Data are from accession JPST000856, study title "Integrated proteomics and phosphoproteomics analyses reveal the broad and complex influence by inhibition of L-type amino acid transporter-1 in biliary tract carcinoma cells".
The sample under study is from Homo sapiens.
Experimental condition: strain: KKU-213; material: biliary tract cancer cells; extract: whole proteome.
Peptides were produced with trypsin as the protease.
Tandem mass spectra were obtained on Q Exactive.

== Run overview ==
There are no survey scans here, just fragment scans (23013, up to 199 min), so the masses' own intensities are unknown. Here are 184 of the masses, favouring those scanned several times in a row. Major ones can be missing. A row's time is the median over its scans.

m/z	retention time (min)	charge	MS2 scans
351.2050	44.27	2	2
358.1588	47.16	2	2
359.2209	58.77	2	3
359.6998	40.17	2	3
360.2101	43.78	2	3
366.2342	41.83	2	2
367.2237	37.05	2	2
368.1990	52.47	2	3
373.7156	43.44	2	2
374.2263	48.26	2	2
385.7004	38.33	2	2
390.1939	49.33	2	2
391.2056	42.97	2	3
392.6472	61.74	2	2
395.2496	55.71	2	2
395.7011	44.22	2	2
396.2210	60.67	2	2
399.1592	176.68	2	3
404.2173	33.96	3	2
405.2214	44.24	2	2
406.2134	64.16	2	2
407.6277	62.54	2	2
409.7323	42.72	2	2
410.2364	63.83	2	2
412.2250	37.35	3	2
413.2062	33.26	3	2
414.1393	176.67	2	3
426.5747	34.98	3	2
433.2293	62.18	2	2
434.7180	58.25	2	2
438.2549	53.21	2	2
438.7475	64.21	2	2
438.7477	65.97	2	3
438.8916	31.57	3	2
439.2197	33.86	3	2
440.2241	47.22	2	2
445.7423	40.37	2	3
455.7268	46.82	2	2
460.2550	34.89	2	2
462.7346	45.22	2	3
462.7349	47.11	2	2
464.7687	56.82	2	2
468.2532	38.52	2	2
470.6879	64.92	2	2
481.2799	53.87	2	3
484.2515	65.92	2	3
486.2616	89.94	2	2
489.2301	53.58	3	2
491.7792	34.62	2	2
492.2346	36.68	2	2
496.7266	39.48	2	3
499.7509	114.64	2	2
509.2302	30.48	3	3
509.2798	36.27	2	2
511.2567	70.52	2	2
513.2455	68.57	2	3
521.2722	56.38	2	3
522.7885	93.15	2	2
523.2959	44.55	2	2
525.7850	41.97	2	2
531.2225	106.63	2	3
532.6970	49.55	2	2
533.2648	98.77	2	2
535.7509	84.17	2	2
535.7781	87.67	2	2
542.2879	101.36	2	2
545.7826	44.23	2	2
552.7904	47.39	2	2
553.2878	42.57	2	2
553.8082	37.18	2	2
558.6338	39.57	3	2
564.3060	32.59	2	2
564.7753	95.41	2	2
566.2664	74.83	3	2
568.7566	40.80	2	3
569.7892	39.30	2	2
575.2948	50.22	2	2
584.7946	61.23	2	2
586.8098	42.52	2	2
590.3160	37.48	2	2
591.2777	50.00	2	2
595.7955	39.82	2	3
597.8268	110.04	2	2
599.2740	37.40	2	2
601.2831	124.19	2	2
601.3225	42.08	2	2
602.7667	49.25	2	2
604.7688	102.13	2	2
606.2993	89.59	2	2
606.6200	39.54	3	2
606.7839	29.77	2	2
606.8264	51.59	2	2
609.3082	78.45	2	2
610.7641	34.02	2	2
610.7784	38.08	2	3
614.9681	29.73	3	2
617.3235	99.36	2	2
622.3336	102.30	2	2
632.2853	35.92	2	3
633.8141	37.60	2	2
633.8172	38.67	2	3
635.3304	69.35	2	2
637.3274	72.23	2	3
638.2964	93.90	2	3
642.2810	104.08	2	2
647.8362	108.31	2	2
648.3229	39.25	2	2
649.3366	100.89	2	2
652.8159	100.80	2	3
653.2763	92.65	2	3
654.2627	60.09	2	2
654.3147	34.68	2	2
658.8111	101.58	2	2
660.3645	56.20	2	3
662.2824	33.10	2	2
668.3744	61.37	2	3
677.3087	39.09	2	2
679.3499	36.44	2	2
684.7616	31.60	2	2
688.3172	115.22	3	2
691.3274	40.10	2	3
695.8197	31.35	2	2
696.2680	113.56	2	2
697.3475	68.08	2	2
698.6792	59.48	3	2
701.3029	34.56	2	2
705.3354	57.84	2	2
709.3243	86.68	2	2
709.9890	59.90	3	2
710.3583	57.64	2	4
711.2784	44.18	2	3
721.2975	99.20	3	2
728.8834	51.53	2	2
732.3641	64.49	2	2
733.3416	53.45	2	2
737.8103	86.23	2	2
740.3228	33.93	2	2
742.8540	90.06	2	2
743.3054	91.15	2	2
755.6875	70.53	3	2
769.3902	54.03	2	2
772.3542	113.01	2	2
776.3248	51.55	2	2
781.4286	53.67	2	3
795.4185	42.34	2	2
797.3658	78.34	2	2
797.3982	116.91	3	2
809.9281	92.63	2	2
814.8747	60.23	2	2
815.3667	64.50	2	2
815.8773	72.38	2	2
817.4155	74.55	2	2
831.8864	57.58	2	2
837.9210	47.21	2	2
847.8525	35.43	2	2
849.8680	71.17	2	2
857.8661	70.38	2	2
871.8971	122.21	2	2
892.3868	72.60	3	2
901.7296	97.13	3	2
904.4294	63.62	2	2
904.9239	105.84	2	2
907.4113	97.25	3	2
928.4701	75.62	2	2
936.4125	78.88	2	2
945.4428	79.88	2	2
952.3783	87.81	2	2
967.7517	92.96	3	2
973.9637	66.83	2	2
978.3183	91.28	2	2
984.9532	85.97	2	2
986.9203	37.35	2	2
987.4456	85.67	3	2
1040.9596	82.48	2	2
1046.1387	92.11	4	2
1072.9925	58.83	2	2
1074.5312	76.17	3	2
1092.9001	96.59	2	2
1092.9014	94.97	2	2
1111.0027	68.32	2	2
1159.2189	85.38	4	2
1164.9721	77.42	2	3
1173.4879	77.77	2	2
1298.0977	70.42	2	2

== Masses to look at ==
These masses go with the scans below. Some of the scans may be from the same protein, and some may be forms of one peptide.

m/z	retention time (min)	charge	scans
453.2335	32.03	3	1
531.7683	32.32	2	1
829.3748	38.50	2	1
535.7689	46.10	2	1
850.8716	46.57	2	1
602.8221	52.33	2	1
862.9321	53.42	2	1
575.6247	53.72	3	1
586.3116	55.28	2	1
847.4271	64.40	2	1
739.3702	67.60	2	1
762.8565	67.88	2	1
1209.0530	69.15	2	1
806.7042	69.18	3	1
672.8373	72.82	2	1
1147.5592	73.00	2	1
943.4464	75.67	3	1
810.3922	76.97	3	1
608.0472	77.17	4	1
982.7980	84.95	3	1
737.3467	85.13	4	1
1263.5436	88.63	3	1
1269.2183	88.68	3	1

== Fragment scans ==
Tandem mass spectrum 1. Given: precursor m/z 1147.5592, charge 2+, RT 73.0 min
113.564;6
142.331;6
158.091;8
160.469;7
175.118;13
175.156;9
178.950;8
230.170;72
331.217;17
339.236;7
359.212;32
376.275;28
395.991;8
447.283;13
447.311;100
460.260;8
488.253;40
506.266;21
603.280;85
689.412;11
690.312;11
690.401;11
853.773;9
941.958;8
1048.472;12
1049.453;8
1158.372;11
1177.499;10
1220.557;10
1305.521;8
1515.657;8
Annotated peaks: [(230.17, "intact tag"), (331.22, "a1"), (359.21, "b1"), (376.28, "y1"), (447.31, "y2"), (460.26, "a2"), (488.25, "b2"), (603.28, "b3"), (689.41, "y4"), (690.31, "b4"), (1049.45, "b7"), (1177.50, "b8")]
Interpretation: [TMT6plex]-EEN[Deamidated]STEEQALEDQNAK[TMT6plex]
Confidence: 0.99
Other possibilities: nothing close
Source protein: Something about silencing protein 10 (UTP3, Q9NQZ2)

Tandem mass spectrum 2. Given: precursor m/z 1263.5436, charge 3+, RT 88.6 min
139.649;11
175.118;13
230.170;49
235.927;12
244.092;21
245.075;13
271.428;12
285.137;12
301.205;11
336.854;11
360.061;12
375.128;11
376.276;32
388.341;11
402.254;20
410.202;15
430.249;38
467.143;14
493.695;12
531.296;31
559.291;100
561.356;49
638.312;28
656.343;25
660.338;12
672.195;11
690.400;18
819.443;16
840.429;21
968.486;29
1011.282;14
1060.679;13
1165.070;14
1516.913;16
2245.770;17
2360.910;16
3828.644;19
Annotated peaks: [(230.17, "intact tag"), (244.09, "int(DQ)"), (245.08, "int(DE)"), (301.21, "b1"), (376.28, "y1"), (402.25, "a2"), (410.20, "int(PPSQ)"), (430.25, "b2"), (531.30, "a3"), (559.29, "b3"), (561.36, "y3"), (638.31, "int(PPSQLD)"), (656.34, "b4"), (690.40, "y4"), (819.44, "y5"), (840.43, "b6"), (968.49, "b7")]
Interpretation: [TMT6plex]-AEEPPSQLDQDTQVQDMDEGS[Phospho]DDEEEGQK[TMT6plex] as its M+1 isotope
Confidence: 0.50
Other possibilities: [TMT6plex]-AEEPPSQLDQDT[Phospho]QVQDMDEGSDDEEEGQK[TMT6plex] as its M+1 isotope [0.35]
Source protein: Splicing factor 3A subunit 1 (SF3A1, Q15459)

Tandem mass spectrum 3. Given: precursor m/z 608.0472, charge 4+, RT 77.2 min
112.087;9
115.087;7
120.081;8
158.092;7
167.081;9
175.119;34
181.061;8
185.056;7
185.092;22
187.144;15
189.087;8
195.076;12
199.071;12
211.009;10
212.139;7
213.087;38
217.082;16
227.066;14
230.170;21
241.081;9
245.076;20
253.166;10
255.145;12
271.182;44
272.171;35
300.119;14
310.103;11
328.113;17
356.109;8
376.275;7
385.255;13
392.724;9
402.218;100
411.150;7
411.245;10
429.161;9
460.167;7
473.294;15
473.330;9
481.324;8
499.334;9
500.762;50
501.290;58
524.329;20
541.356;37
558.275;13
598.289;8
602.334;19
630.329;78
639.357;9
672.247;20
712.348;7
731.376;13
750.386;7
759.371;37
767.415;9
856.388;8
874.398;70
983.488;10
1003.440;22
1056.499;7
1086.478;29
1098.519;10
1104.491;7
Annotated peaks: [(112.09, "R-NH3 immonium"), (158.09, "y1-NH3"), (175.12, "y1"), (185.09, "int(PD-CO)"), (189.09, "int(SE-CO)"), (199.07, "int(SE-H2O)"), (213.09, "int(PD)"), (217.08, "int(SE)"), (227.07, "int(ED-H2O)"), (230.17, "intact tag"), (245.08, "int(ED)"), (255.15, "y2-NH3"), (271.18, "y4 2+"), (272.17, "y2"), (300.12, "int(PDS)"), (392.72, "y6 2+"), (402.22, "b2"), (411.25, "y3-NH3"), (429.16, "int(PDSE)"), (460.17, "int(DSEQ)"), (473.29, "a3"), (500.76, "y8 2+"), (501.29, "b3"), (524.33, "y4-NH3"), (541.36, "y4"), (558.28, "y9 2+"), (598.29, "y10-NH3 2+"), (602.33, "a4"), (630.33, "b4"), (639.36, "y5-NH3"), (672.25, "int(PDSEQD)"), (731.38, "a5"), (759.37, "b5"), (767.42, "y6-NH3"), (856.39, "b6-H2O"), (874.40, "b6"), (983.49, "y8-NH3"), (1003.44, "b7"), (1086.48, "b8-H2O"), (1098.52, "y9-NH3"), (1104.49, "b8")]
Interpretation: [TMT6plex]-GDVEEDETIPDSEQDIRPR
Confidence: 0.99
Other possibilities: nothing close
Source protein: Transportin-1 (TNPO1, Q92973)

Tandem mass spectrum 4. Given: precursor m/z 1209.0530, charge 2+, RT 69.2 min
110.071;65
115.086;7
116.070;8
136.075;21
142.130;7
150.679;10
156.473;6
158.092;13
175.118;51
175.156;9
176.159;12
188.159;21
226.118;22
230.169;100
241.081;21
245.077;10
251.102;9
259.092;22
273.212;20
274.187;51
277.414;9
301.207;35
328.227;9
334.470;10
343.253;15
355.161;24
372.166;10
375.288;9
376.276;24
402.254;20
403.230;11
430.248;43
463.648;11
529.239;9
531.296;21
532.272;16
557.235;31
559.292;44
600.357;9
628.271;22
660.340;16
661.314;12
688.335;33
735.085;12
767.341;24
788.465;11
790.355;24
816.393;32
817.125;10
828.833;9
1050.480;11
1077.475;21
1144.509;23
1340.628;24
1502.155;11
Annotated peaks: [(158.09, "y1-NH3"), (175.12, "y1"), (226.12, "int(PQ)"), (230.17, "intact tag"), (241.08, "int(EE-H2O)"), (259.09, "int(EE)"), (273.21, "a1"), (274.19, "y2"), (301.21, "b1"), (355.16, "int(PQE)"), (402.25, "a2"), (403.23, "y3"), (430.25, "b2"), (531.30, "a3"), (532.27, "y4"), (559.29, "b3"), (660.34, "a4"), (661.31, "y5"), (688.34, "b4"), (790.36, "y6"), (816.39, "b5"), (1077.48, "b7"), (1144.51, "y9"), (1340.63, "y11")]
Interpretation: [TMT6plex]-AEEEQTC[Carbamidomethyl]PVPQEEEEEVR
Confidence: 0.99
Other possibilities: nothing close
Source protein: Adiponectin receptor protein 1 (ADIPOR1, Q96A54)

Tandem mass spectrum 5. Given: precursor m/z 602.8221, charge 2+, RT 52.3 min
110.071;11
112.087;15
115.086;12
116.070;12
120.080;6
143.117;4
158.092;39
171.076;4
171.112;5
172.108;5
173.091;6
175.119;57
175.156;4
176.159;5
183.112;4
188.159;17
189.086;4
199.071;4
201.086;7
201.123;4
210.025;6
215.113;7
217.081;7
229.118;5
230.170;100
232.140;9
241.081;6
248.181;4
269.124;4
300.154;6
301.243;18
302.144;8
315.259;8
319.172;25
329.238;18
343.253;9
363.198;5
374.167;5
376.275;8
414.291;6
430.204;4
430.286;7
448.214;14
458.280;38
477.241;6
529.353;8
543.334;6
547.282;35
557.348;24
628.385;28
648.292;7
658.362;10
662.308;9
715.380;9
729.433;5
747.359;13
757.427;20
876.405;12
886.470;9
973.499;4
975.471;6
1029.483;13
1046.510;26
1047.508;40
Annotated peaks: [(112.09, "R-NH3 immonium"), (143.12, "int(VA-CO)"), (158.09, "y1-NH3"), (171.11, "int(VA)"), (173.09, "int(AE-CO)"), (175.12, "y1"), (189.09, "int(ES-CO)"), (199.07, "int(ES-H2O)"), (201.09, "int(AE)"), (201.12, "int(EV-CO)"), (215.11, "y2-NH3"), (217.08, "int(ES)"), (229.12, "int(EV)"), (230.17, "intact tag"), (232.14, "y2"), (300.15, "int(EVA)"), (301.24, "a1"), (302.14, "y3-NH3"), (319.17, "y3"), (329.24, "b1"), (430.20, "y4-H2O"), (430.29, "a2"), (448.21, "y4"), (458.28, "b2"), (529.35, "a3"), (557.35, "b3"), (628.39, "b4"), (648.29, "y6"), (729.43, "a5"), (747.36, "y7"), (757.43, "b5"), (876.41, "y8"), (886.47, "b6"), (973.50, "b7")]
Interpretation: [TMT6plex]-VEVAEESGR
Confidence: 0.99
Other possibilities: nothing close
Source protein: Thioredoxin domain-containing protein 15 (TXNDC15, Q96J42)

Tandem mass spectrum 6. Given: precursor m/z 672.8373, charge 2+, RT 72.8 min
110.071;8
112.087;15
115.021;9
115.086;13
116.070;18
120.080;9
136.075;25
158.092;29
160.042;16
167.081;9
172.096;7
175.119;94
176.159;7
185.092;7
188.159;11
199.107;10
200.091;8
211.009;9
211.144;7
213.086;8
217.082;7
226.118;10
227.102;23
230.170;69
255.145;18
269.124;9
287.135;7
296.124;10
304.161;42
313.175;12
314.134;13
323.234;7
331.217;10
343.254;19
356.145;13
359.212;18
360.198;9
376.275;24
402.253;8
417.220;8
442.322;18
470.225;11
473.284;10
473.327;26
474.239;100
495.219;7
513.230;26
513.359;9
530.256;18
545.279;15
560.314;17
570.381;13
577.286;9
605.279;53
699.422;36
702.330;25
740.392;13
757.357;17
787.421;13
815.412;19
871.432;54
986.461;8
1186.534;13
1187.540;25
Annotated peaks: [(112.09, "R-NH3 immonium"), (158.09, "y1-NH3"), (175.12, "y1"), (199.11, "int(PE-CO)"), (211.14, "int(PL)"), (227.10, "int(PE)"), (230.17, "intact tag"), (287.14, "y2-NH3"), (304.16, "y2"), (331.22, "a1"), (356.15, "int(PEE)"), (359.21, "b1"), (474.24, "b2"), (513.23, "y4-NH3"), (530.26, "y4"), (577.29, "a3"), (605.28, "b3"), (702.33, "b4"), (740.39, "y6"), (787.42, "a5"), (815.41, "b5"), (871.43, "y7"), (986.46, "y8")]
Interpretation: [TMT6plex]-EDMPLPEER
Confidence: 0.99
Other possibilities: nothing close
Source protein: Histone acetyltransferase KAT6A (KAT6A, Q92794)

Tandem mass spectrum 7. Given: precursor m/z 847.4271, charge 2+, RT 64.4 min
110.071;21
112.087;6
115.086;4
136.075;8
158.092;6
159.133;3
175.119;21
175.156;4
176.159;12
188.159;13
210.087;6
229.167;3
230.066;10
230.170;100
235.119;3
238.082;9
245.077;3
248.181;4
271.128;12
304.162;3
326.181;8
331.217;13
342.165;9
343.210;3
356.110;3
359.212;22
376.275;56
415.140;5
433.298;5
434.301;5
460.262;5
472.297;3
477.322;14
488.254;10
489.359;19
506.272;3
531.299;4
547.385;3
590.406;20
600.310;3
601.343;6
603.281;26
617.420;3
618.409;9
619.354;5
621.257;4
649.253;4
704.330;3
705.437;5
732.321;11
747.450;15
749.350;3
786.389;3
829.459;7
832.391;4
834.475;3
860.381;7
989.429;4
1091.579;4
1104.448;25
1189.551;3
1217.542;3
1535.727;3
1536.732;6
Annotated peaks: [(230.17, "intact tag"), (331.22, "a1"), (359.21, "b1"), (376.28, "y1"), (460.26, "a2"), (477.32, "y2"), (488.25, "b2"), (590.41, "y3"), (603.28, "b3"), (704.33, "a4"), (705.44, "y4"), (732.32, "b4"), (832.39, "a5"), (834.48, "y5"), (860.38, "b5"), (989.43, "b6"), (1091.58, "y7"), (1104.45, "b7"), (1217.54, "b8")]
Interpretation: [TMT6plex]-EEDEQEDLTK[TMT6plex]
Confidence: 0.99
Other possibilities: nothing close
Source protein: SWI/SNF complex subunit SMARCC1 (SMARCC1, Q92922)

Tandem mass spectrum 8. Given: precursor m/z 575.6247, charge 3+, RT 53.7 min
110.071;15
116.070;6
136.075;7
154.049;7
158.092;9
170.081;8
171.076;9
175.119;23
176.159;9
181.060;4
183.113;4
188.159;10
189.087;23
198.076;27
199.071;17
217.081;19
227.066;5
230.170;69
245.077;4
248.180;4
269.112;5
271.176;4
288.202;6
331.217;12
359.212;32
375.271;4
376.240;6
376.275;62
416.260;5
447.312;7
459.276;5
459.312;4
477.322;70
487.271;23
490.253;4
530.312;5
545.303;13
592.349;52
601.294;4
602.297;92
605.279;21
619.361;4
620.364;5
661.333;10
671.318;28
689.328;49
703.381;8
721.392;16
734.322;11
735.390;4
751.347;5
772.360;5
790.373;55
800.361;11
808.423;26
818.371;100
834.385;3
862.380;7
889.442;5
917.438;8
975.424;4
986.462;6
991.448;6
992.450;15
Annotated peaks: [(189.09, "int(SE-CO)"), (199.07, "int(SE-H2O)"), (217.08, "int(SE)"), (227.07, "int(ED-H2O)"), (230.17, "intact tag"), (245.08, "int(ED)"), (331.22, "a1"), (359.21, "b1"), (376.28, "y1"), (459.28, "a2"), (459.31, "y2-H2O"), (477.32, "y2"), (487.27, "b2"), (592.35, "y3"), (602.30, "b3"), (661.33, "a4"), (671.32, "b4-H2O"), (689.33, "b4"), (703.38, "y4-H2O"), (721.39, "y4"), (790.37, "a5"), (800.36, "b5-H2O"), (808.42, "y5"), (818.37, "b5"), (889.44, "a6"), (917.44, "b6"), (986.46, "b7-H2O")]
Interpretation: [TMT6plex]-EQDSEVSEDTK[TMT6plex]
Confidence: 0.99
Other possibilities: nothing close
Source protein: SWI/SNF complex subunit SMARCC1 (SMARCC1, Q92922)

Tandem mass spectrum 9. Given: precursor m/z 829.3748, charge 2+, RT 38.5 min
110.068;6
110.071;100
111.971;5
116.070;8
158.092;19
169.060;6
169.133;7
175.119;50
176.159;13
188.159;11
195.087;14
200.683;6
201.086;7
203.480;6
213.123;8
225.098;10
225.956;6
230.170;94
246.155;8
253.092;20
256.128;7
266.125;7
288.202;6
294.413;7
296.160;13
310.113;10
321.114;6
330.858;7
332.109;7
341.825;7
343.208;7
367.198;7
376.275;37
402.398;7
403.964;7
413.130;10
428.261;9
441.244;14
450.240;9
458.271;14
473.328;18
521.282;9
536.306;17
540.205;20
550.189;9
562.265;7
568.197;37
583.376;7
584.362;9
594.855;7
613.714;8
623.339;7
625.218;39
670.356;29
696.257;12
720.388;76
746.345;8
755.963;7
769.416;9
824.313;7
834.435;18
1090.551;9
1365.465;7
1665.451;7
Annotated peaks: [(110.07, "H immonium"), (169.06, "b2-H2O"), (230.17, "intact tag"), (266.13, "int(HGA)"), (310.11, "int(DHG)"), (332.11, "int(SED)"), (376.28, "y1"), (413.13, "b4-H2O"), (536.31, "y2"), (540.21, "a5"), (550.19, "b5-H2O"), (568.20, "b5"), (623.34, "y3"), (625.22, "b6"), (696.26, "b7"), (720.39, "y4"), (824.31, "b8"), (834.44, "y5"), (1090.55, "y8")]
Interpretation: [Acetyl]-GSEDHGAQNPSC[Carbamidomethyl]K[TMT6plex]
Confidence: 0.99
Other possibilities: nothing close
Source protein: Lysine-specific demethylase 4B (KDM4B, O94953)

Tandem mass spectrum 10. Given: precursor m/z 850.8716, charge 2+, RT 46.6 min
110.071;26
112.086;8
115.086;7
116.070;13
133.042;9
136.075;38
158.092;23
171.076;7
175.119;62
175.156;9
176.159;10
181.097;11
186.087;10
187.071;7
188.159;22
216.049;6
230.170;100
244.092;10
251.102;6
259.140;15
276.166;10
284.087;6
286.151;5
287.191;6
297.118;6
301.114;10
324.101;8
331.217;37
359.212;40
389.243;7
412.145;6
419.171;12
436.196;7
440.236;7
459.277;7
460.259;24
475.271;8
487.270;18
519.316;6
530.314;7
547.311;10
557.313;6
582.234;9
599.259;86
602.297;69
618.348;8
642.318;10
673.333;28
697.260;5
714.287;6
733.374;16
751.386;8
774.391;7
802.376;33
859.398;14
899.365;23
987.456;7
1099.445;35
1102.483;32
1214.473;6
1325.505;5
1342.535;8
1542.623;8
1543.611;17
Annotated peaks: [(112.09, "R-NH3 immonium"), (133.04, "C(cam) immonium"), (136.08, "Y immonium"), (158.09, "y1-NH3"), (175.12, "y1"), (186.09, "int(GQ)"), (187.07, "int(DA)"), (230.17, "intact tag"), (244.09, "int(QD)"), (259.14, "y2-NH3"), (276.17, "y2"), (301.11, "int(GQD)"), (324.10, "int(YC[Carbamidomethyl])"), (331.22, "a1"), (359.21, "b1"), (419.17, "y3-NH3"), (436.20, "y3"), (459.28, "a2"), (487.27, "b2"), (582.23, "y4-NH3"), (599.26, "y4"), (602.30, "b3"), (673.33, "b4"), (697.26, "y5-NH3"), (714.29, "y5"), (802.38, "b5"), (859.40, "b6"), (899.37, "y7"), (987.46, "b7"), (1099.45, "y9"), (1102.48, "b8"), (1214.47, "y10"), (1325.51, "y11-NH3"), (1342.54, "y11")]
Interpretation: [TMT6plex]-EQDAEGQDYC[Carbamidomethyl]TR
Confidence: 0.99
Other possibilities: nothing close
Source protein: Schlafen family member 11 (SLFN11, Q7Z7L1) (or a close relative)

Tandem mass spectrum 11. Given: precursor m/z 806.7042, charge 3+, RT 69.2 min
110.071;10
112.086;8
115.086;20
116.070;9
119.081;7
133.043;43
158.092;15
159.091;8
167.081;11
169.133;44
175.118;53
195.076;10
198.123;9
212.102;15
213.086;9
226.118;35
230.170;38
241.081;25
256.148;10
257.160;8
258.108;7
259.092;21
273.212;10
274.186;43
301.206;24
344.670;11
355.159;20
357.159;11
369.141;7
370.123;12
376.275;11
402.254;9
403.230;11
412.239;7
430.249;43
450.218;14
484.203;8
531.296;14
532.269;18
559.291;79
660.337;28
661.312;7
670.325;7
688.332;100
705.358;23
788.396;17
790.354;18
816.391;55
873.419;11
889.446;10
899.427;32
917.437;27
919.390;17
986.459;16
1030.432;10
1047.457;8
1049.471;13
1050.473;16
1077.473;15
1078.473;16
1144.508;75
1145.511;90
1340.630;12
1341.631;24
Annotated peaks: [(112.09, "R-NH3 immonium"), (133.04, "C(cam) immonium"), (158.09, "y1-NH3"), (175.12, "y1"), (198.12, "int(PQ-CO)"), (226.12, "int(PQ)"), (230.17, "intact tag"), (241.08, "int(EE-H2O)"), (257.16, "y2-NH3"), (258.11, "int(EQ)"), (259.09, "int(EE)"), (273.21, "a1"), (274.19, "y2"), (301.21, "b1"), (355.16, "int(PQE)"), (357.16, "int(C[Carbamidomethyl]PV)"), (402.25, "a2"), (403.23, "y3"), (412.24, "b2-H2O"), (430.25, "b2"), (484.20, "int(PQEE)"), (531.30, "a3"), (532.27, "y4"), (559.29, "b3"), (660.34, "a4"), (661.31, "y5"), (670.33, "b4-H2O"), (688.33, "b4"), (788.40, "a5"), (790.35, "y6"), (816.39, "b5"), (889.45, "a6"), (899.43, "b6-H2O"), (917.44, "b6"), (919.39, "y7"), (1030.43, "y8-NH3"), (1047.46, "y8"), (1049.47, "a7"), (1050.47, "a7 M+1"), (1077.47, "b7"), (1078.47, "b7 M+1"), (1144.51, "y9"), (1145.51, "y9 M+1"), (1340.63, "y11"), (1341.63, "y11 M+1")]
Interpretation: [TMT6plex]-AEEEQTC[Carbamidomethyl]PVPQEEEEEVR as its M+1 isotope
Confidence: 0.99
Other possibilities: nothing close
Source protein: Adiponectin receptor protein 1 (ADIPOR1, Q96A54)

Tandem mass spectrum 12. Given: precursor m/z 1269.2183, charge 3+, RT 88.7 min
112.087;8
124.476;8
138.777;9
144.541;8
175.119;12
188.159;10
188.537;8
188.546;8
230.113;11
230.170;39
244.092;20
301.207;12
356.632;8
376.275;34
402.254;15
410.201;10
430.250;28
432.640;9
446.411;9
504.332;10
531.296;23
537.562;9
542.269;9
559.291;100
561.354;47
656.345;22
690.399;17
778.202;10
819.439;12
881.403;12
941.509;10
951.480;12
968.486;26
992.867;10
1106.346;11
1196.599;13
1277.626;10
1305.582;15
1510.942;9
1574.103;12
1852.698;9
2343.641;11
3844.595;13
Annotated peaks: [(230.11, "int(TQ)"), (230.17, "intact tag"), (244.09, "int(DQ)"), (301.21, "b1"), (376.28, "y1"), (402.25, "a2"), (410.20, "int(PPSQ)"), (430.25, "b2"), (504.33, "y2"), (531.30, "a3"), (559.29, "b3"), (561.35, "y3"), (656.35, "b4"), (690.40, "y4"), (819.44, "y5"), (968.49, "b7"), (1196.60, "b9")]
Interpretation: [TMT6plex]-AEEPPSQLDQDTQVQDM[Oxidation]DEGS[Phospho]DDEEEGQK[TMT6plex] as its M+2 isotope
Confidence: 0.50
Other possibilities: [TMT6plex]-AEEPPSQLDQDT[Phospho]QVQDM[Oxidation]DEGSDDEEEGQK[TMT6plex] as its M+2 isotope [0.40]
Source protein: Splicing factor 3A subunit 1 (SF3A1, Q15459)

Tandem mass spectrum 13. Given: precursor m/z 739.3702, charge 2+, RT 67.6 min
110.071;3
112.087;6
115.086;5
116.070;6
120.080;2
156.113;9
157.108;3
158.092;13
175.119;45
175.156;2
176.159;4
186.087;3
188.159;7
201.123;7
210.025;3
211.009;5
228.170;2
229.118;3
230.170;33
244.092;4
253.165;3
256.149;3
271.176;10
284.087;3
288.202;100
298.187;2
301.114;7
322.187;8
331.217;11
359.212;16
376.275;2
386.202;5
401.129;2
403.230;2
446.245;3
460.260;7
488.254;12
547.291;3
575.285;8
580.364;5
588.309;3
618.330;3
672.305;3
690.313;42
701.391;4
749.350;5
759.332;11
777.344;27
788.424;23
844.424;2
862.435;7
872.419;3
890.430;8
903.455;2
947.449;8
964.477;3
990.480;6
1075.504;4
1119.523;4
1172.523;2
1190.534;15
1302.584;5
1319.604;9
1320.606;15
Annotated peaks: [(112.09, "R-NH3 immonium"), (157.11, "y1-H2O"), (158.09, "y1-NH3"), (175.12, "y1"), (186.09, "int(GQ)"), (201.12, "int(SL)"), (229.12, "int(DL)"), (230.17, "intact tag"), (244.09, "int(QD)"), (271.18, "y2-NH3"), (288.20, "y2"), (301.11, "int(GQD)"), (331.22, "a1"), (359.21, "b1"), (386.20, "y3-NH3"), (403.23, "y3"), (460.26, "a2"), (488.25, "b2"), (547.29, "a3"), (575.29, "b3"), (588.31, "y5"), (672.31, "b4-H2O"), (690.31, "b4"), (701.39, "y6"), (749.35, "a5"), (759.33, "b5-H2O"), (777.34, "b5"), (788.42, "y7"), (862.44, "a6"), (872.42, "b6-H2O"), (890.43, "b6"), (903.46, "y8"), (947.45, "b7"), (990.48, "y9"), (1075.50, "b8"), (1119.52, "y10"), (1172.52, "b9-H2O"), (1190.53, "b9")]
Interpretation: [TMT6plex]-EESDSLGQDLR
Confidence: 0.99
Other possibilities: nothing close
Source protein: Death-associated protein kinase 3 (DAPK3, O43293)

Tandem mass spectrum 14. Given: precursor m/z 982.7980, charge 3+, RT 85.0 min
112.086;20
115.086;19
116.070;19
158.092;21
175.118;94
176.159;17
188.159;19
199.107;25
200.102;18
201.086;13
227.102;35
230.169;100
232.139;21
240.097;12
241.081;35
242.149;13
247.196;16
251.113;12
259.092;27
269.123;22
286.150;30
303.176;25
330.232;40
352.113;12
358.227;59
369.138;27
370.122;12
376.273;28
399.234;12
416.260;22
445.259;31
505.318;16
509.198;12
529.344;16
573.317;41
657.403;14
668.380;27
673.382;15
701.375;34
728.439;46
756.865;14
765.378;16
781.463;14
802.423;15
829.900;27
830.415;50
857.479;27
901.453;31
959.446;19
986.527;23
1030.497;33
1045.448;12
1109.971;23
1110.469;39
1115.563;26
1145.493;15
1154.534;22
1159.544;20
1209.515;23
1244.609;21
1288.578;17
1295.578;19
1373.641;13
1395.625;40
Annotated peaks: [(112.09, "R-NH3 immonium"), (158.09, "y1-NH3"), (175.12, "y1"), (200.10, "int(AQ)"), (201.09, "int(EA)"), (230.17, "intact tag"), (241.08, "int(EE-H2O)"), (242.15, "int(QI)"), (259.09, "int(EE)"), (286.15, "y2-NH3"), (303.18, "y2"), (330.23, "a1"), (358.23, "b1"), (399.23, "y3-NH3"), (416.26, "y3"), (445.26, "b2"), (529.34, "y4"), (573.32, "b3"), (657.40, "y5"), (673.38, "a4"), (701.38, "b4"), (728.44, "y6"), (756.87, "y12-NH3 2+"), (765.38, "y12 2+"), (802.42, "a5"), (829.90, "y13 2+"), (830.42, "b5"), (857.48, "y7"), (901.45, "b6"), (986.53, "y8"), (1030.50, "b7"), (1045.45, "b15 2+"), (1109.97, "b16 2+"), (1110.47, "b16 2+ M+1"), (1115.56, "y9"), (1145.49, "b17 2+"), (1159.54, "b8"), (1209.52, "b18 2+"), (1244.61, "y10"), (1288.58, "b9"), (1373.64, "y11")]
Interpretation: [TMT6plex]-QSQQEAEEEEREEEEEAQIIQR
Confidence: 0.99
Other possibilities: nothing close
Source protein: Something about silencing protein 10 (UTP3, Q9NQZ2)

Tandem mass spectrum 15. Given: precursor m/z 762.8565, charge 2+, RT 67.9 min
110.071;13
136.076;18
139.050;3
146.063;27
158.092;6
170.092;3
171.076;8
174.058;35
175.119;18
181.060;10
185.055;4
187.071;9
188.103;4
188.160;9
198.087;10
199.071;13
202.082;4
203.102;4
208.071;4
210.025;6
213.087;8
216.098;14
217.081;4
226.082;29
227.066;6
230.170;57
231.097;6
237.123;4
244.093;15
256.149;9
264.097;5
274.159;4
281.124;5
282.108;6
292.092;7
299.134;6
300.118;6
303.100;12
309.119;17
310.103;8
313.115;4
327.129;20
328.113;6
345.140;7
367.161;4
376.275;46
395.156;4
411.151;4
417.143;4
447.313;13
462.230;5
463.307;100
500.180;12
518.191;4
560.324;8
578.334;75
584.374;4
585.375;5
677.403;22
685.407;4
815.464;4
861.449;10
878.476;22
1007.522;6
Annotated peaks: [(146.06, "a1"), (174.06, "b1"), (188.10, "int(NT-CO)"), (198.09, "int(NT-H2O)"), (202.08, "int(NS)"), (203.10, "int(TE-CO)"), (213.09, "int(TE-H2O)"), (216.10, "int(NT)"), (226.08, "int(EN-H2O)"), (230.17, "intact tag"), (231.10, "int(TE)"), (244.09, "int(EN)"), (303.10, "b2"), (327.13, "int(ENT-H2O)"), (345.14, "int(ENT)"), (376.28, "y1"), (417.14, "b3"), (463.31, "y2"), (500.18, "b4-H2O"), (518.19, "b4"), (560.32, "y3-H2O"), (578.33, "y3"), (677.40, "y4"), (861.45, "y6-NH3"), (878.48, "y6"), (1007.52, "y7")]
Interpretation: [Acetyl]-MENTENSVDSK[TMT6plex]
Confidence: 0.99
Other possibilities: nothing close
Source protein: Caspase-3 (CASP3, P42574)

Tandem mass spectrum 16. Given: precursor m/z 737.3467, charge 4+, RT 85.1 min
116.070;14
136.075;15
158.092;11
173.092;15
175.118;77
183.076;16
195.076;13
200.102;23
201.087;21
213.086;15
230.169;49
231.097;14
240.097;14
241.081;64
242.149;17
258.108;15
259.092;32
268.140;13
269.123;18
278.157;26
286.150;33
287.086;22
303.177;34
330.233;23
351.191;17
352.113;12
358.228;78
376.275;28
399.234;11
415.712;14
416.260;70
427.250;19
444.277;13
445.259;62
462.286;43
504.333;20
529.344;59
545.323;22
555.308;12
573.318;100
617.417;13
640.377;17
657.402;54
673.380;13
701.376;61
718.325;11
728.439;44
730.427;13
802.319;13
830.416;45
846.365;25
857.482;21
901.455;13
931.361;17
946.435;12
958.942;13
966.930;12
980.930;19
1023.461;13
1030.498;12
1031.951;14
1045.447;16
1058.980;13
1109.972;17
Same neutral mass as scan 14, at another charge and at about the same time. Shared peaks include that scan's b16 2+, y1, y2, y3, y4, y5, y6 and y7.
Annotated peaks: [(158.09, "y1-NH3"), (173.09, "int(EA-CO)"), (175.12, "y1"), (183.08, "int(EA-H2O)"), (200.10, "int(AQ)"), (201.09, "int(EA)"), (230.17, "intact tag"), (231.10, "int(EE-CO)"), (240.10, "int(QE-H2O)"), (241.08, "int(EE-H2O)"), (242.15, "int(QI)"), (258.11, "int(QE)"), (259.09, "int(EE)"), (286.15, "y2-NH3"), (303.18, "y2"), (330.23, "a1"), (358.23, "b1"), (399.23, "y3-NH3"), (416.26, "y3"), (427.25, "b2-H2O"), (445.26, "b2"), (529.34, "y4"), (545.32, "a3"), (555.31, "b3-H2O"), (573.32, "b3"), (640.38, "y5-NH3"), (657.40, "y5"), (673.38, "a4"), (701.38, "b4"), (728.44, "y6"), (830.42, "b5"), (857.48, "y7"), (901.46, "b6"), (958.94, "y15 2+"), (980.93, "b14 2+"), (1023.46, "y16 2+"), (1030.50, "b7"), (1045.45, "b15 2+"), (1058.98, "y17 2+"), (1109.97, "b16 2+")]
Interpretation: [TMT6plex]-QSQQEAEEEEREEEEEAQIIQR
Confidence: 0.99
Other possibilities: nothing close
Source protein: Something about silencing protein 10 (UTP3, Q9NQZ2)

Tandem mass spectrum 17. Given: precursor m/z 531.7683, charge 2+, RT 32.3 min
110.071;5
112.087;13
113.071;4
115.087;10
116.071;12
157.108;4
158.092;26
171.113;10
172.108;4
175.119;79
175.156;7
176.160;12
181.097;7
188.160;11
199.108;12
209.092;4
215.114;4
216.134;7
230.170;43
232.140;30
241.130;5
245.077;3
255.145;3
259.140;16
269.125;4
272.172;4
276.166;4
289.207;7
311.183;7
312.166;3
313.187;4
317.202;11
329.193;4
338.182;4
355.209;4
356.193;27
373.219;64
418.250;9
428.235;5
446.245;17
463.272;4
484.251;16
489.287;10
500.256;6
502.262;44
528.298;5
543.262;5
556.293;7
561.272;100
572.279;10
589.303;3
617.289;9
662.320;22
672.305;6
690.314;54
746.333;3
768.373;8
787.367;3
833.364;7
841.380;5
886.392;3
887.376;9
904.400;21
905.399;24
Annotated peaks: [(112.09, "R-NH3 immonium"), (157.11, "y1-H2O"), (158.09, "y1-NH3"), (171.11, "int(PT-CO)"), (175.12, "y1"), (181.10, "int(PT-H2O)"), (199.11, "int(PT)"), (230.17, "intact tag"), (245.08, "int(ED)"), (259.14, "y2-NH3"), (276.17, "y2"), (289.21, "a1"), (317.20, "b1"), (355.21, "y3-H2O"), (356.19, "y3-NH3"), (373.22, "y3"), (418.25, "a2"), (428.24, "b2-H2O"), (446.25, "b2"), (484.25, "y4-H2O"), (502.26, "y4"), (543.26, "b3-H2O"), (561.27, "b3"), (617.29, "y5"), (662.32, "a4"), (672.31, "b4-H2O"), (690.31, "b4"), (746.33, "y6"), (787.37, "b5")]
Interpretation: [TMT6plex]-SEDEPTR
Confidence: 0.99
Other possibilities: nothing close
Source protein: Transportin-1 (TNPO1, Q92973) (or a close relative)

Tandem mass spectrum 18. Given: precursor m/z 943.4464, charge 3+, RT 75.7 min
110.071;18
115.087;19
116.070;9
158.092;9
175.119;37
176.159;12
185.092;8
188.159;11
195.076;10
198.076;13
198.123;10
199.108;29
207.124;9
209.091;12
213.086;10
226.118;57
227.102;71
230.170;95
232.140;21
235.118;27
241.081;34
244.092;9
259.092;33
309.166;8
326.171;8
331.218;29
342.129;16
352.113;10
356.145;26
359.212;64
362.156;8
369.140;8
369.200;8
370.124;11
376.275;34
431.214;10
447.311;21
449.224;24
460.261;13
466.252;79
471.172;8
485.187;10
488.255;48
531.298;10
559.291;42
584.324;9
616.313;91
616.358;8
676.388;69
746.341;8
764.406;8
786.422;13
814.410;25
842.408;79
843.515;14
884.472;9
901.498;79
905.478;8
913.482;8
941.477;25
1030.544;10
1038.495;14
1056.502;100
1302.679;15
Annotated peaks: [(110.07, "H immonium"), (158.09, "y1-NH3"), (175.12, "y1"), (185.09, "int(DP-CO)"), (198.12, "int(PQ-CO)"), (199.11, "int(PE-CO)"), (207.12, "int(PH-CO)"), (209.09, "int(PE-H2O)"), (213.09, "int(DP)"), (226.12, "int(PQ)"), (227.10, "int(PE)"), (230.17, "intact tag"), (232.14, "y2"), (235.12, "int(PH)"), (241.08, "int(EE-H2O)"), (259.09, "int(EE)"), (326.17, "int(PEV)"), (331.22, "a1"), (342.13, "int(DPE)"), (356.15, "int(PEE)"), (359.21, "b1"), (369.20, "y3"), (449.22, "y4-NH3"), (460.26, "a2"), (466.25, "y4"), (471.17, "int(DPEE)"), (485.19, "int(PEEE)"), (488.26, "b2"), (531.30, "a3"), (559.29, "b3"), (616.31, "b4"), (676.39, "y6"), (814.41, "a6"), (842.41, "b6"), (884.47, "y8-NH3"), (901.50, "y8"), (913.48, "a7"), (941.48, "b7"), (1030.54, "y9"), (1038.50, "b8-H2O"), (1056.50, "b8")]
Interpretation: [TMT6plex]-EEAGPEVDPEEEEEEPQPLPHGR
Confidence: 0.90
Other possibilities: nothing close
Source protein: Lysine-specific demethylase 4B (KDM4B, O94953)

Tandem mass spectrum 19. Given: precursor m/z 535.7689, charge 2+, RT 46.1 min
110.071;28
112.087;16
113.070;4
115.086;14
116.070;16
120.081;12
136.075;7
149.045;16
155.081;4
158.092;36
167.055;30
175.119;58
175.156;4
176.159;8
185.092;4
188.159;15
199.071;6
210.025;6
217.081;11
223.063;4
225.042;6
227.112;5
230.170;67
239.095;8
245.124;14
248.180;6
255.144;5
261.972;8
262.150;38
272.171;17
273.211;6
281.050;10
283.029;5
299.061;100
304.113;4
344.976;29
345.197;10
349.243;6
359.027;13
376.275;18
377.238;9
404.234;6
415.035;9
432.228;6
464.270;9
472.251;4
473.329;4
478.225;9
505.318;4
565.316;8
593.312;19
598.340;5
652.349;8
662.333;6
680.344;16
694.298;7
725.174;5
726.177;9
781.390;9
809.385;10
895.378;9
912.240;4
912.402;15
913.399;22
Annotated peaks: [(112.09, "R-NH3 immonium"), (120.08, "F immonium"), (158.09, "y1-NH3"), (175.12, "y1"), (230.17, "intact tag"), (245.12, "y2-NH3"), (262.15, "y2"), (304.11, "int(SES)"), (349.24, "a1"), (377.24, "b1"), (464.27, "b2"), (478.23, "y4"), (565.32, "a3"), (593.31, "b3"), (652.35, "a4"), (662.33, "b4-H2O"), (680.34, "b4"), (694.30, "y6"), (781.39, "a5"), (809.39, "b5")]
Interpretation: [TMT6plex]-FSESESR
Confidence: 0.98
Other possibilities: nothing close
Source protein: Uncharacterized protein KIAA1671 (KIAA1671, Q9BY89)

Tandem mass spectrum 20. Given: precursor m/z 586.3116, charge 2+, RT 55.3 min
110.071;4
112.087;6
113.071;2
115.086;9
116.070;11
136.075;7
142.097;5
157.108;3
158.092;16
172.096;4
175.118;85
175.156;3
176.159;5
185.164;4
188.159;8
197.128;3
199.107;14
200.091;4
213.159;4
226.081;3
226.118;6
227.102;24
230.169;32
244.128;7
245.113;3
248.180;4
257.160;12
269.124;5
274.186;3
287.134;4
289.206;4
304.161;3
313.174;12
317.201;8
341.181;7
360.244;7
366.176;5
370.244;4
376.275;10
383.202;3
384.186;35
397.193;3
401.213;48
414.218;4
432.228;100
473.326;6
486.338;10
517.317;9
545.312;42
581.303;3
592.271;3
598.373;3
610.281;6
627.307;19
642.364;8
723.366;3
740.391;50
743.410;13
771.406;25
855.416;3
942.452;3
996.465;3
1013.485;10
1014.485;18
Annotated peaks: [(112.09, "R-NH3 immonium"), (157.11, "y1-H2O"), (158.09, "y1-NH3"), (175.12, "y1"), (199.11, "int(PE-CO)"), (227.10, "int(PE)"), (230.17, "intact tag"), (287.13, "y2-NH3"), (289.21, "a1"), (304.16, "y2"), (317.20, "b1"), (383.20, "y3-H2O"), (384.19, "y3-NH3"), (401.21, "y3"), (414.22, "b2-H2O"), (432.23, "b2"), (517.32, "a3"), (545.31, "b3"), (610.28, "y5-NH3"), (627.31, "y5"), (642.36, "b4"), (723.37, "y6-NH3"), (740.39, "y6"), (743.41, "a5"), (771.41, "b5"), (855.42, "y7")]
Interpretation: [TMT6plex]-SDIPEPER
Confidence: 0.99
Other possibilities: nothing close
Source protein: THO complex subunit 2 (THOC2, Q8NI27)

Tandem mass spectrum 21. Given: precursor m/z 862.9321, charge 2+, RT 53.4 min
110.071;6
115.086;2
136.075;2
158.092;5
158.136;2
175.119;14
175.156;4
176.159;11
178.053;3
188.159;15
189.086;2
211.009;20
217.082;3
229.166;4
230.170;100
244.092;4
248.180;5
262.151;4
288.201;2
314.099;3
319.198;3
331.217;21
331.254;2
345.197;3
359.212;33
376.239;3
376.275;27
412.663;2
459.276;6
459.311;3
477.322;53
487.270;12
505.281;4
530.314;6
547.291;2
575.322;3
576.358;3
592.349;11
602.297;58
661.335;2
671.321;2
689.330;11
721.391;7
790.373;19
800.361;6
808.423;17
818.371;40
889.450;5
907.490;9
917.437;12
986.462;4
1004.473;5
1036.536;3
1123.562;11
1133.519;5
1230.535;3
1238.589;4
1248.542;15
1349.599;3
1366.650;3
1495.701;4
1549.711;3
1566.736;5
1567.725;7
Same neutral mass as scan 8, in a different charge state and at about the same time. Shared peaks include that scan's b4, b5, b6, y1, y2, y3, y4 and y5.
Annotated peaks: [(189.09, "int(SE-CO)"), (217.08, "int(SE)"), (230.17, "intact tag"), (244.09, "int(QD)"), (331.22, "a1"), (359.21, "b1"), (376.28, "y1"), (459.28, "a2"), (459.31, "y2-H2O"), (477.32, "y2"), (487.27, "b2"), (575.32, "y3-NH3"), (592.35, "y3"), (602.30, "b3"), (661.34, "a4"), (671.32, "b4-H2O"), (689.33, "b4"), (721.39, "y4"), (790.37, "a5"), (800.36, "b5-H2O"), (808.42, "y5"), (818.37, "b5"), (889.45, "a6"), (907.49, "y6"), (917.44, "b6"), (986.46, "b7-H2O"), (1004.47, "b7"), (1036.54, "y7"), (1123.56, "y8"), (1133.52, "b8"), (1230.54, "b9-H2O"), (1238.59, "y9"), (1248.54, "b9"), (1349.60, "b10"), (1366.65, "y10")]
Interpretation: [TMT6plex]-EQDSEVSEDTK[TMT6plex]
Confidence: 0.99
Other possibilities: nothing close
Source protein: SWI/SNF complex subunit SMARCC1 (SMARCC1, Q92922)

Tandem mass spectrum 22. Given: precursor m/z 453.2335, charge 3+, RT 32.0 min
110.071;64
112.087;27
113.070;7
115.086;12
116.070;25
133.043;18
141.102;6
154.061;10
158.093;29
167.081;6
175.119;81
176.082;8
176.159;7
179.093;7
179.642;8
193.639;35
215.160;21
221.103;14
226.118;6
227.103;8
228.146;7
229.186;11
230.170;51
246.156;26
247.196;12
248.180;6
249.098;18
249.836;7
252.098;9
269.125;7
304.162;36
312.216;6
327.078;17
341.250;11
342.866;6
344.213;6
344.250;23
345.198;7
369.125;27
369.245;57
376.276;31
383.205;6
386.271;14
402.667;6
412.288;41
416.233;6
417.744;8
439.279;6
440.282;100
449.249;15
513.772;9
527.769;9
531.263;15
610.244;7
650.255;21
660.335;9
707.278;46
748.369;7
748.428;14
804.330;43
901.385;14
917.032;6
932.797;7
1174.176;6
Annotated peaks: [(112.09, "R-NH3 immonium"), (133.04, "C(cam) immonium"), (158.09, "y1-NH3"), (175.12, "y1"), (193.64, "b1 2+"), (230.17, "intact tag"), (304.16, "y2"), (386.27, "b1"), (402.67, "y7 2+"), (440.28, "b2-NH3"), (527.77, "b8 2+"), (650.26, "y5"), (707.28, "y6"), (748.43, "b6-NH3"), (804.33, "y7"), (901.39, "y8")]
Interpretation: [TMT6plex]-RAPPGGC[Carbamidomethyl]EER
Confidence: 0.99
Other possibilities: nothing close
Source protein: Exosome complex component MTR3 (EXOSC6, Q5RKV6)

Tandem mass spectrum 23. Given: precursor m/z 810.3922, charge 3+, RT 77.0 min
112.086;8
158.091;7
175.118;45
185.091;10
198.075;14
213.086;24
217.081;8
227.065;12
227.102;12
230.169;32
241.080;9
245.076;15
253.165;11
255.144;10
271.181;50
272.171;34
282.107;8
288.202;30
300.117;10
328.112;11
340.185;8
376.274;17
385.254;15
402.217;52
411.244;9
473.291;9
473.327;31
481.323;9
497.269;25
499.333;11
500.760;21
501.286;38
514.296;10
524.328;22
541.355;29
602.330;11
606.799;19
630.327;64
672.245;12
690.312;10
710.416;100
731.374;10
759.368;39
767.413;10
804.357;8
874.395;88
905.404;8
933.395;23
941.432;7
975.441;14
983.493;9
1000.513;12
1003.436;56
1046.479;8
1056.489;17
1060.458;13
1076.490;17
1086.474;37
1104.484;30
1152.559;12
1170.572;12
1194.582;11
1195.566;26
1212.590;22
The same neutral mass as scan 3, at another charge and at about the same time. Shared peaks include scan 3's b6, b7, b8, y1, y2, y4, y4 2+ and y8 2+.
Annotated peaks: [(112.09, "R-NH3 immonium"), (158.09, "y1-NH3"), (175.12, "y1"), (185.09, "int(PD-CO)"), (213.09, "int(PD)"), (217.08, "int(SE)"), (227.07, "int(ED-H2O)"), (230.17, "intact tag"), (245.08, "int(ED)"), (255.14, "y2-NH3"), (271.18, "y4 2+"), (272.17, "y2"), (282.11, "int(PDS-H2O)"), (300.12, "int(PDS)"), (402.22, "b2"), (411.24, "y3-NH3"), (473.29, "a3"), (500.76, "y8 2+"), (501.29, "b3"), (524.33, "y4-NH3"), (541.36, "y4"), (602.33, "a4"), (606.80, "y10 2+"), (630.33, "b4"), (672.25, "int(PDSEQD)"), (731.37, "a5"), (759.37, "b5"), (767.41, "y6-NH3"), (874.40, "b6"), (975.44, "a7"), (983.49, "y8-NH3"), (1000.51, "y8"), (1003.44, "b7"), (1076.49, "a8"), (1086.47, "b8-H2O"), (1104.48, "b8"), (1194.58, "y10-H2O"), (1195.57, "y10-NH3"), (1212.59, "y10")]
Interpretation: [TMT6plex]-GDVEEDETIPDSEQDIRPR
Confidence: 0.99
Other possibilities: nothing close
Source protein: Transportin-1 (TNPO1, Q92973)

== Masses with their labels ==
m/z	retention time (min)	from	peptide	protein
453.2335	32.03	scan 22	[TMT6plex]-RAPPGGC[Carbamidomethyl]EER	EXOSC6
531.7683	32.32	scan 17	[TMT6plex]-SEDEPTR	TNPO1 (or a close relative)
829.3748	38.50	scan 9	[Acetyl]-GSEDHGAQNPSC[Carbamidomethyl]K[TMT6plex]	KDM4B
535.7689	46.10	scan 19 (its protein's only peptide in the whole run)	[TMT6plex]-FSESESR	KIAA1671 (rests on one peptide)
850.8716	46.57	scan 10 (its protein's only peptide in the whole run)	[TMT6plex]-EQDAEGQDYC[Carbamidomethyl]TR	SLFN11 (or a close relative) (rests on one peptide)
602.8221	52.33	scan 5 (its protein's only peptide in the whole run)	[TMT6plex]-VEVAEESGR	TXNDC15 (rests on one peptide)
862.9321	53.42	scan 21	[TMT6plex]-EQDSEVSEDTK[TMT6plex]	SMARCC1
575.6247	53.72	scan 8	[TMT6plex]-EQDSEVSEDTK[TMT6plex]	SMARCC1
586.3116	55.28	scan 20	[TMT6plex]-SDIPEPER	THOC2
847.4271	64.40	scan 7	[TMT6plex]-EEDEQEDLTK[TMT6plex]	SMARCC1
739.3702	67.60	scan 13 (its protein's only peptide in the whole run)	[TMT6plex]-EESDSLGQDLR	DAPK3 (rests on one peptide)
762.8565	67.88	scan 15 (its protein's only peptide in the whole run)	[Acetyl]-MENTENSVDSK[TMT6plex]	CASP3 (rests on one peptide)
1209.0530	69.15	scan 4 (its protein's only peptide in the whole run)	[TMT6plex]-AEEEQTC[Carbamidomethyl]PVPQEEEEEVR	ADIPOR1 (rests on one peptide)
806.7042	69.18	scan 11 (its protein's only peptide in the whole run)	[TMT6plex]-AEEEQTC[Carbamidomethyl]PVPQEEEEEVR as its M+1 isotope	ADIPOR1 (rests on one peptide)
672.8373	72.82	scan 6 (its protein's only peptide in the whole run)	[TMT6plex]-EDMPLPEER	KAT6A (rests on one peptide)
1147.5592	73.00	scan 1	[TMT6plex]-EEN[Deamidated]STEEQALEDQNAK[TMT6plex]	UTP3
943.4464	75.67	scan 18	[TMT6plex]-EEAGPEVDPEEEEEEPQPLPHGR	KDM4B
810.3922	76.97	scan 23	[TMT6plex]-GDVEEDETIPDSEQDIRPR	TNPO1
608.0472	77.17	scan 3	[TMT6plex]-GDVEEDETIPDSEQDIRPR	TNPO1
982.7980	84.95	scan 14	[TMT6plex]-QSQQEAEEEEREEEEEAQIIQR	UTP3
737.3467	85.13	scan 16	[TMT6plex]-QSQQEAEEEEREEEEEAQIIQR	UTP3
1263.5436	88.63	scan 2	[TMT6plex]-AEEPPSQLDQDTQVQDMDEGS[Phospho]DDEEEGQK[TMT6plex] as its M+1 isotope (site uncertain)	SF3A1
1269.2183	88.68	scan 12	[TMT6plex]-AEEPPSQLDQDTQVQDM[Oxidation]DEGS[Phospho]DDEEEGQK[TMT6plex] as its M+2 isotope (site uncertain)	SF3A1

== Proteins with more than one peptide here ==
- Scans 1, 14 and 16: 2 peptides of Something about silencing protein 10 (UTP3, Q9NQZ2). These scans cover residues 149-170 and 393-408 of its 479 residues.
- Scans 3, 17 and 23: 2 peptides of Transportin-1 (TNPO1, Q92973). These scans cover residues 67-73 and 328-346 of its 898 residues. 1 of the peptides could also come from a close relative.
- Scans 7, 8 and 21: 2 peptides of SWI/SNF complex subunit SMARCC1 (SMARCC1, Q92922). These scans cover residues 360-369 and 819-829 of its 1105 residues.
- Scans 9 and 18: 2 peptides of Lysine-specific demethylase 4B (KDM4B, O94953). These scans cover residues 2-14 and 410-432 of its 1096 residues.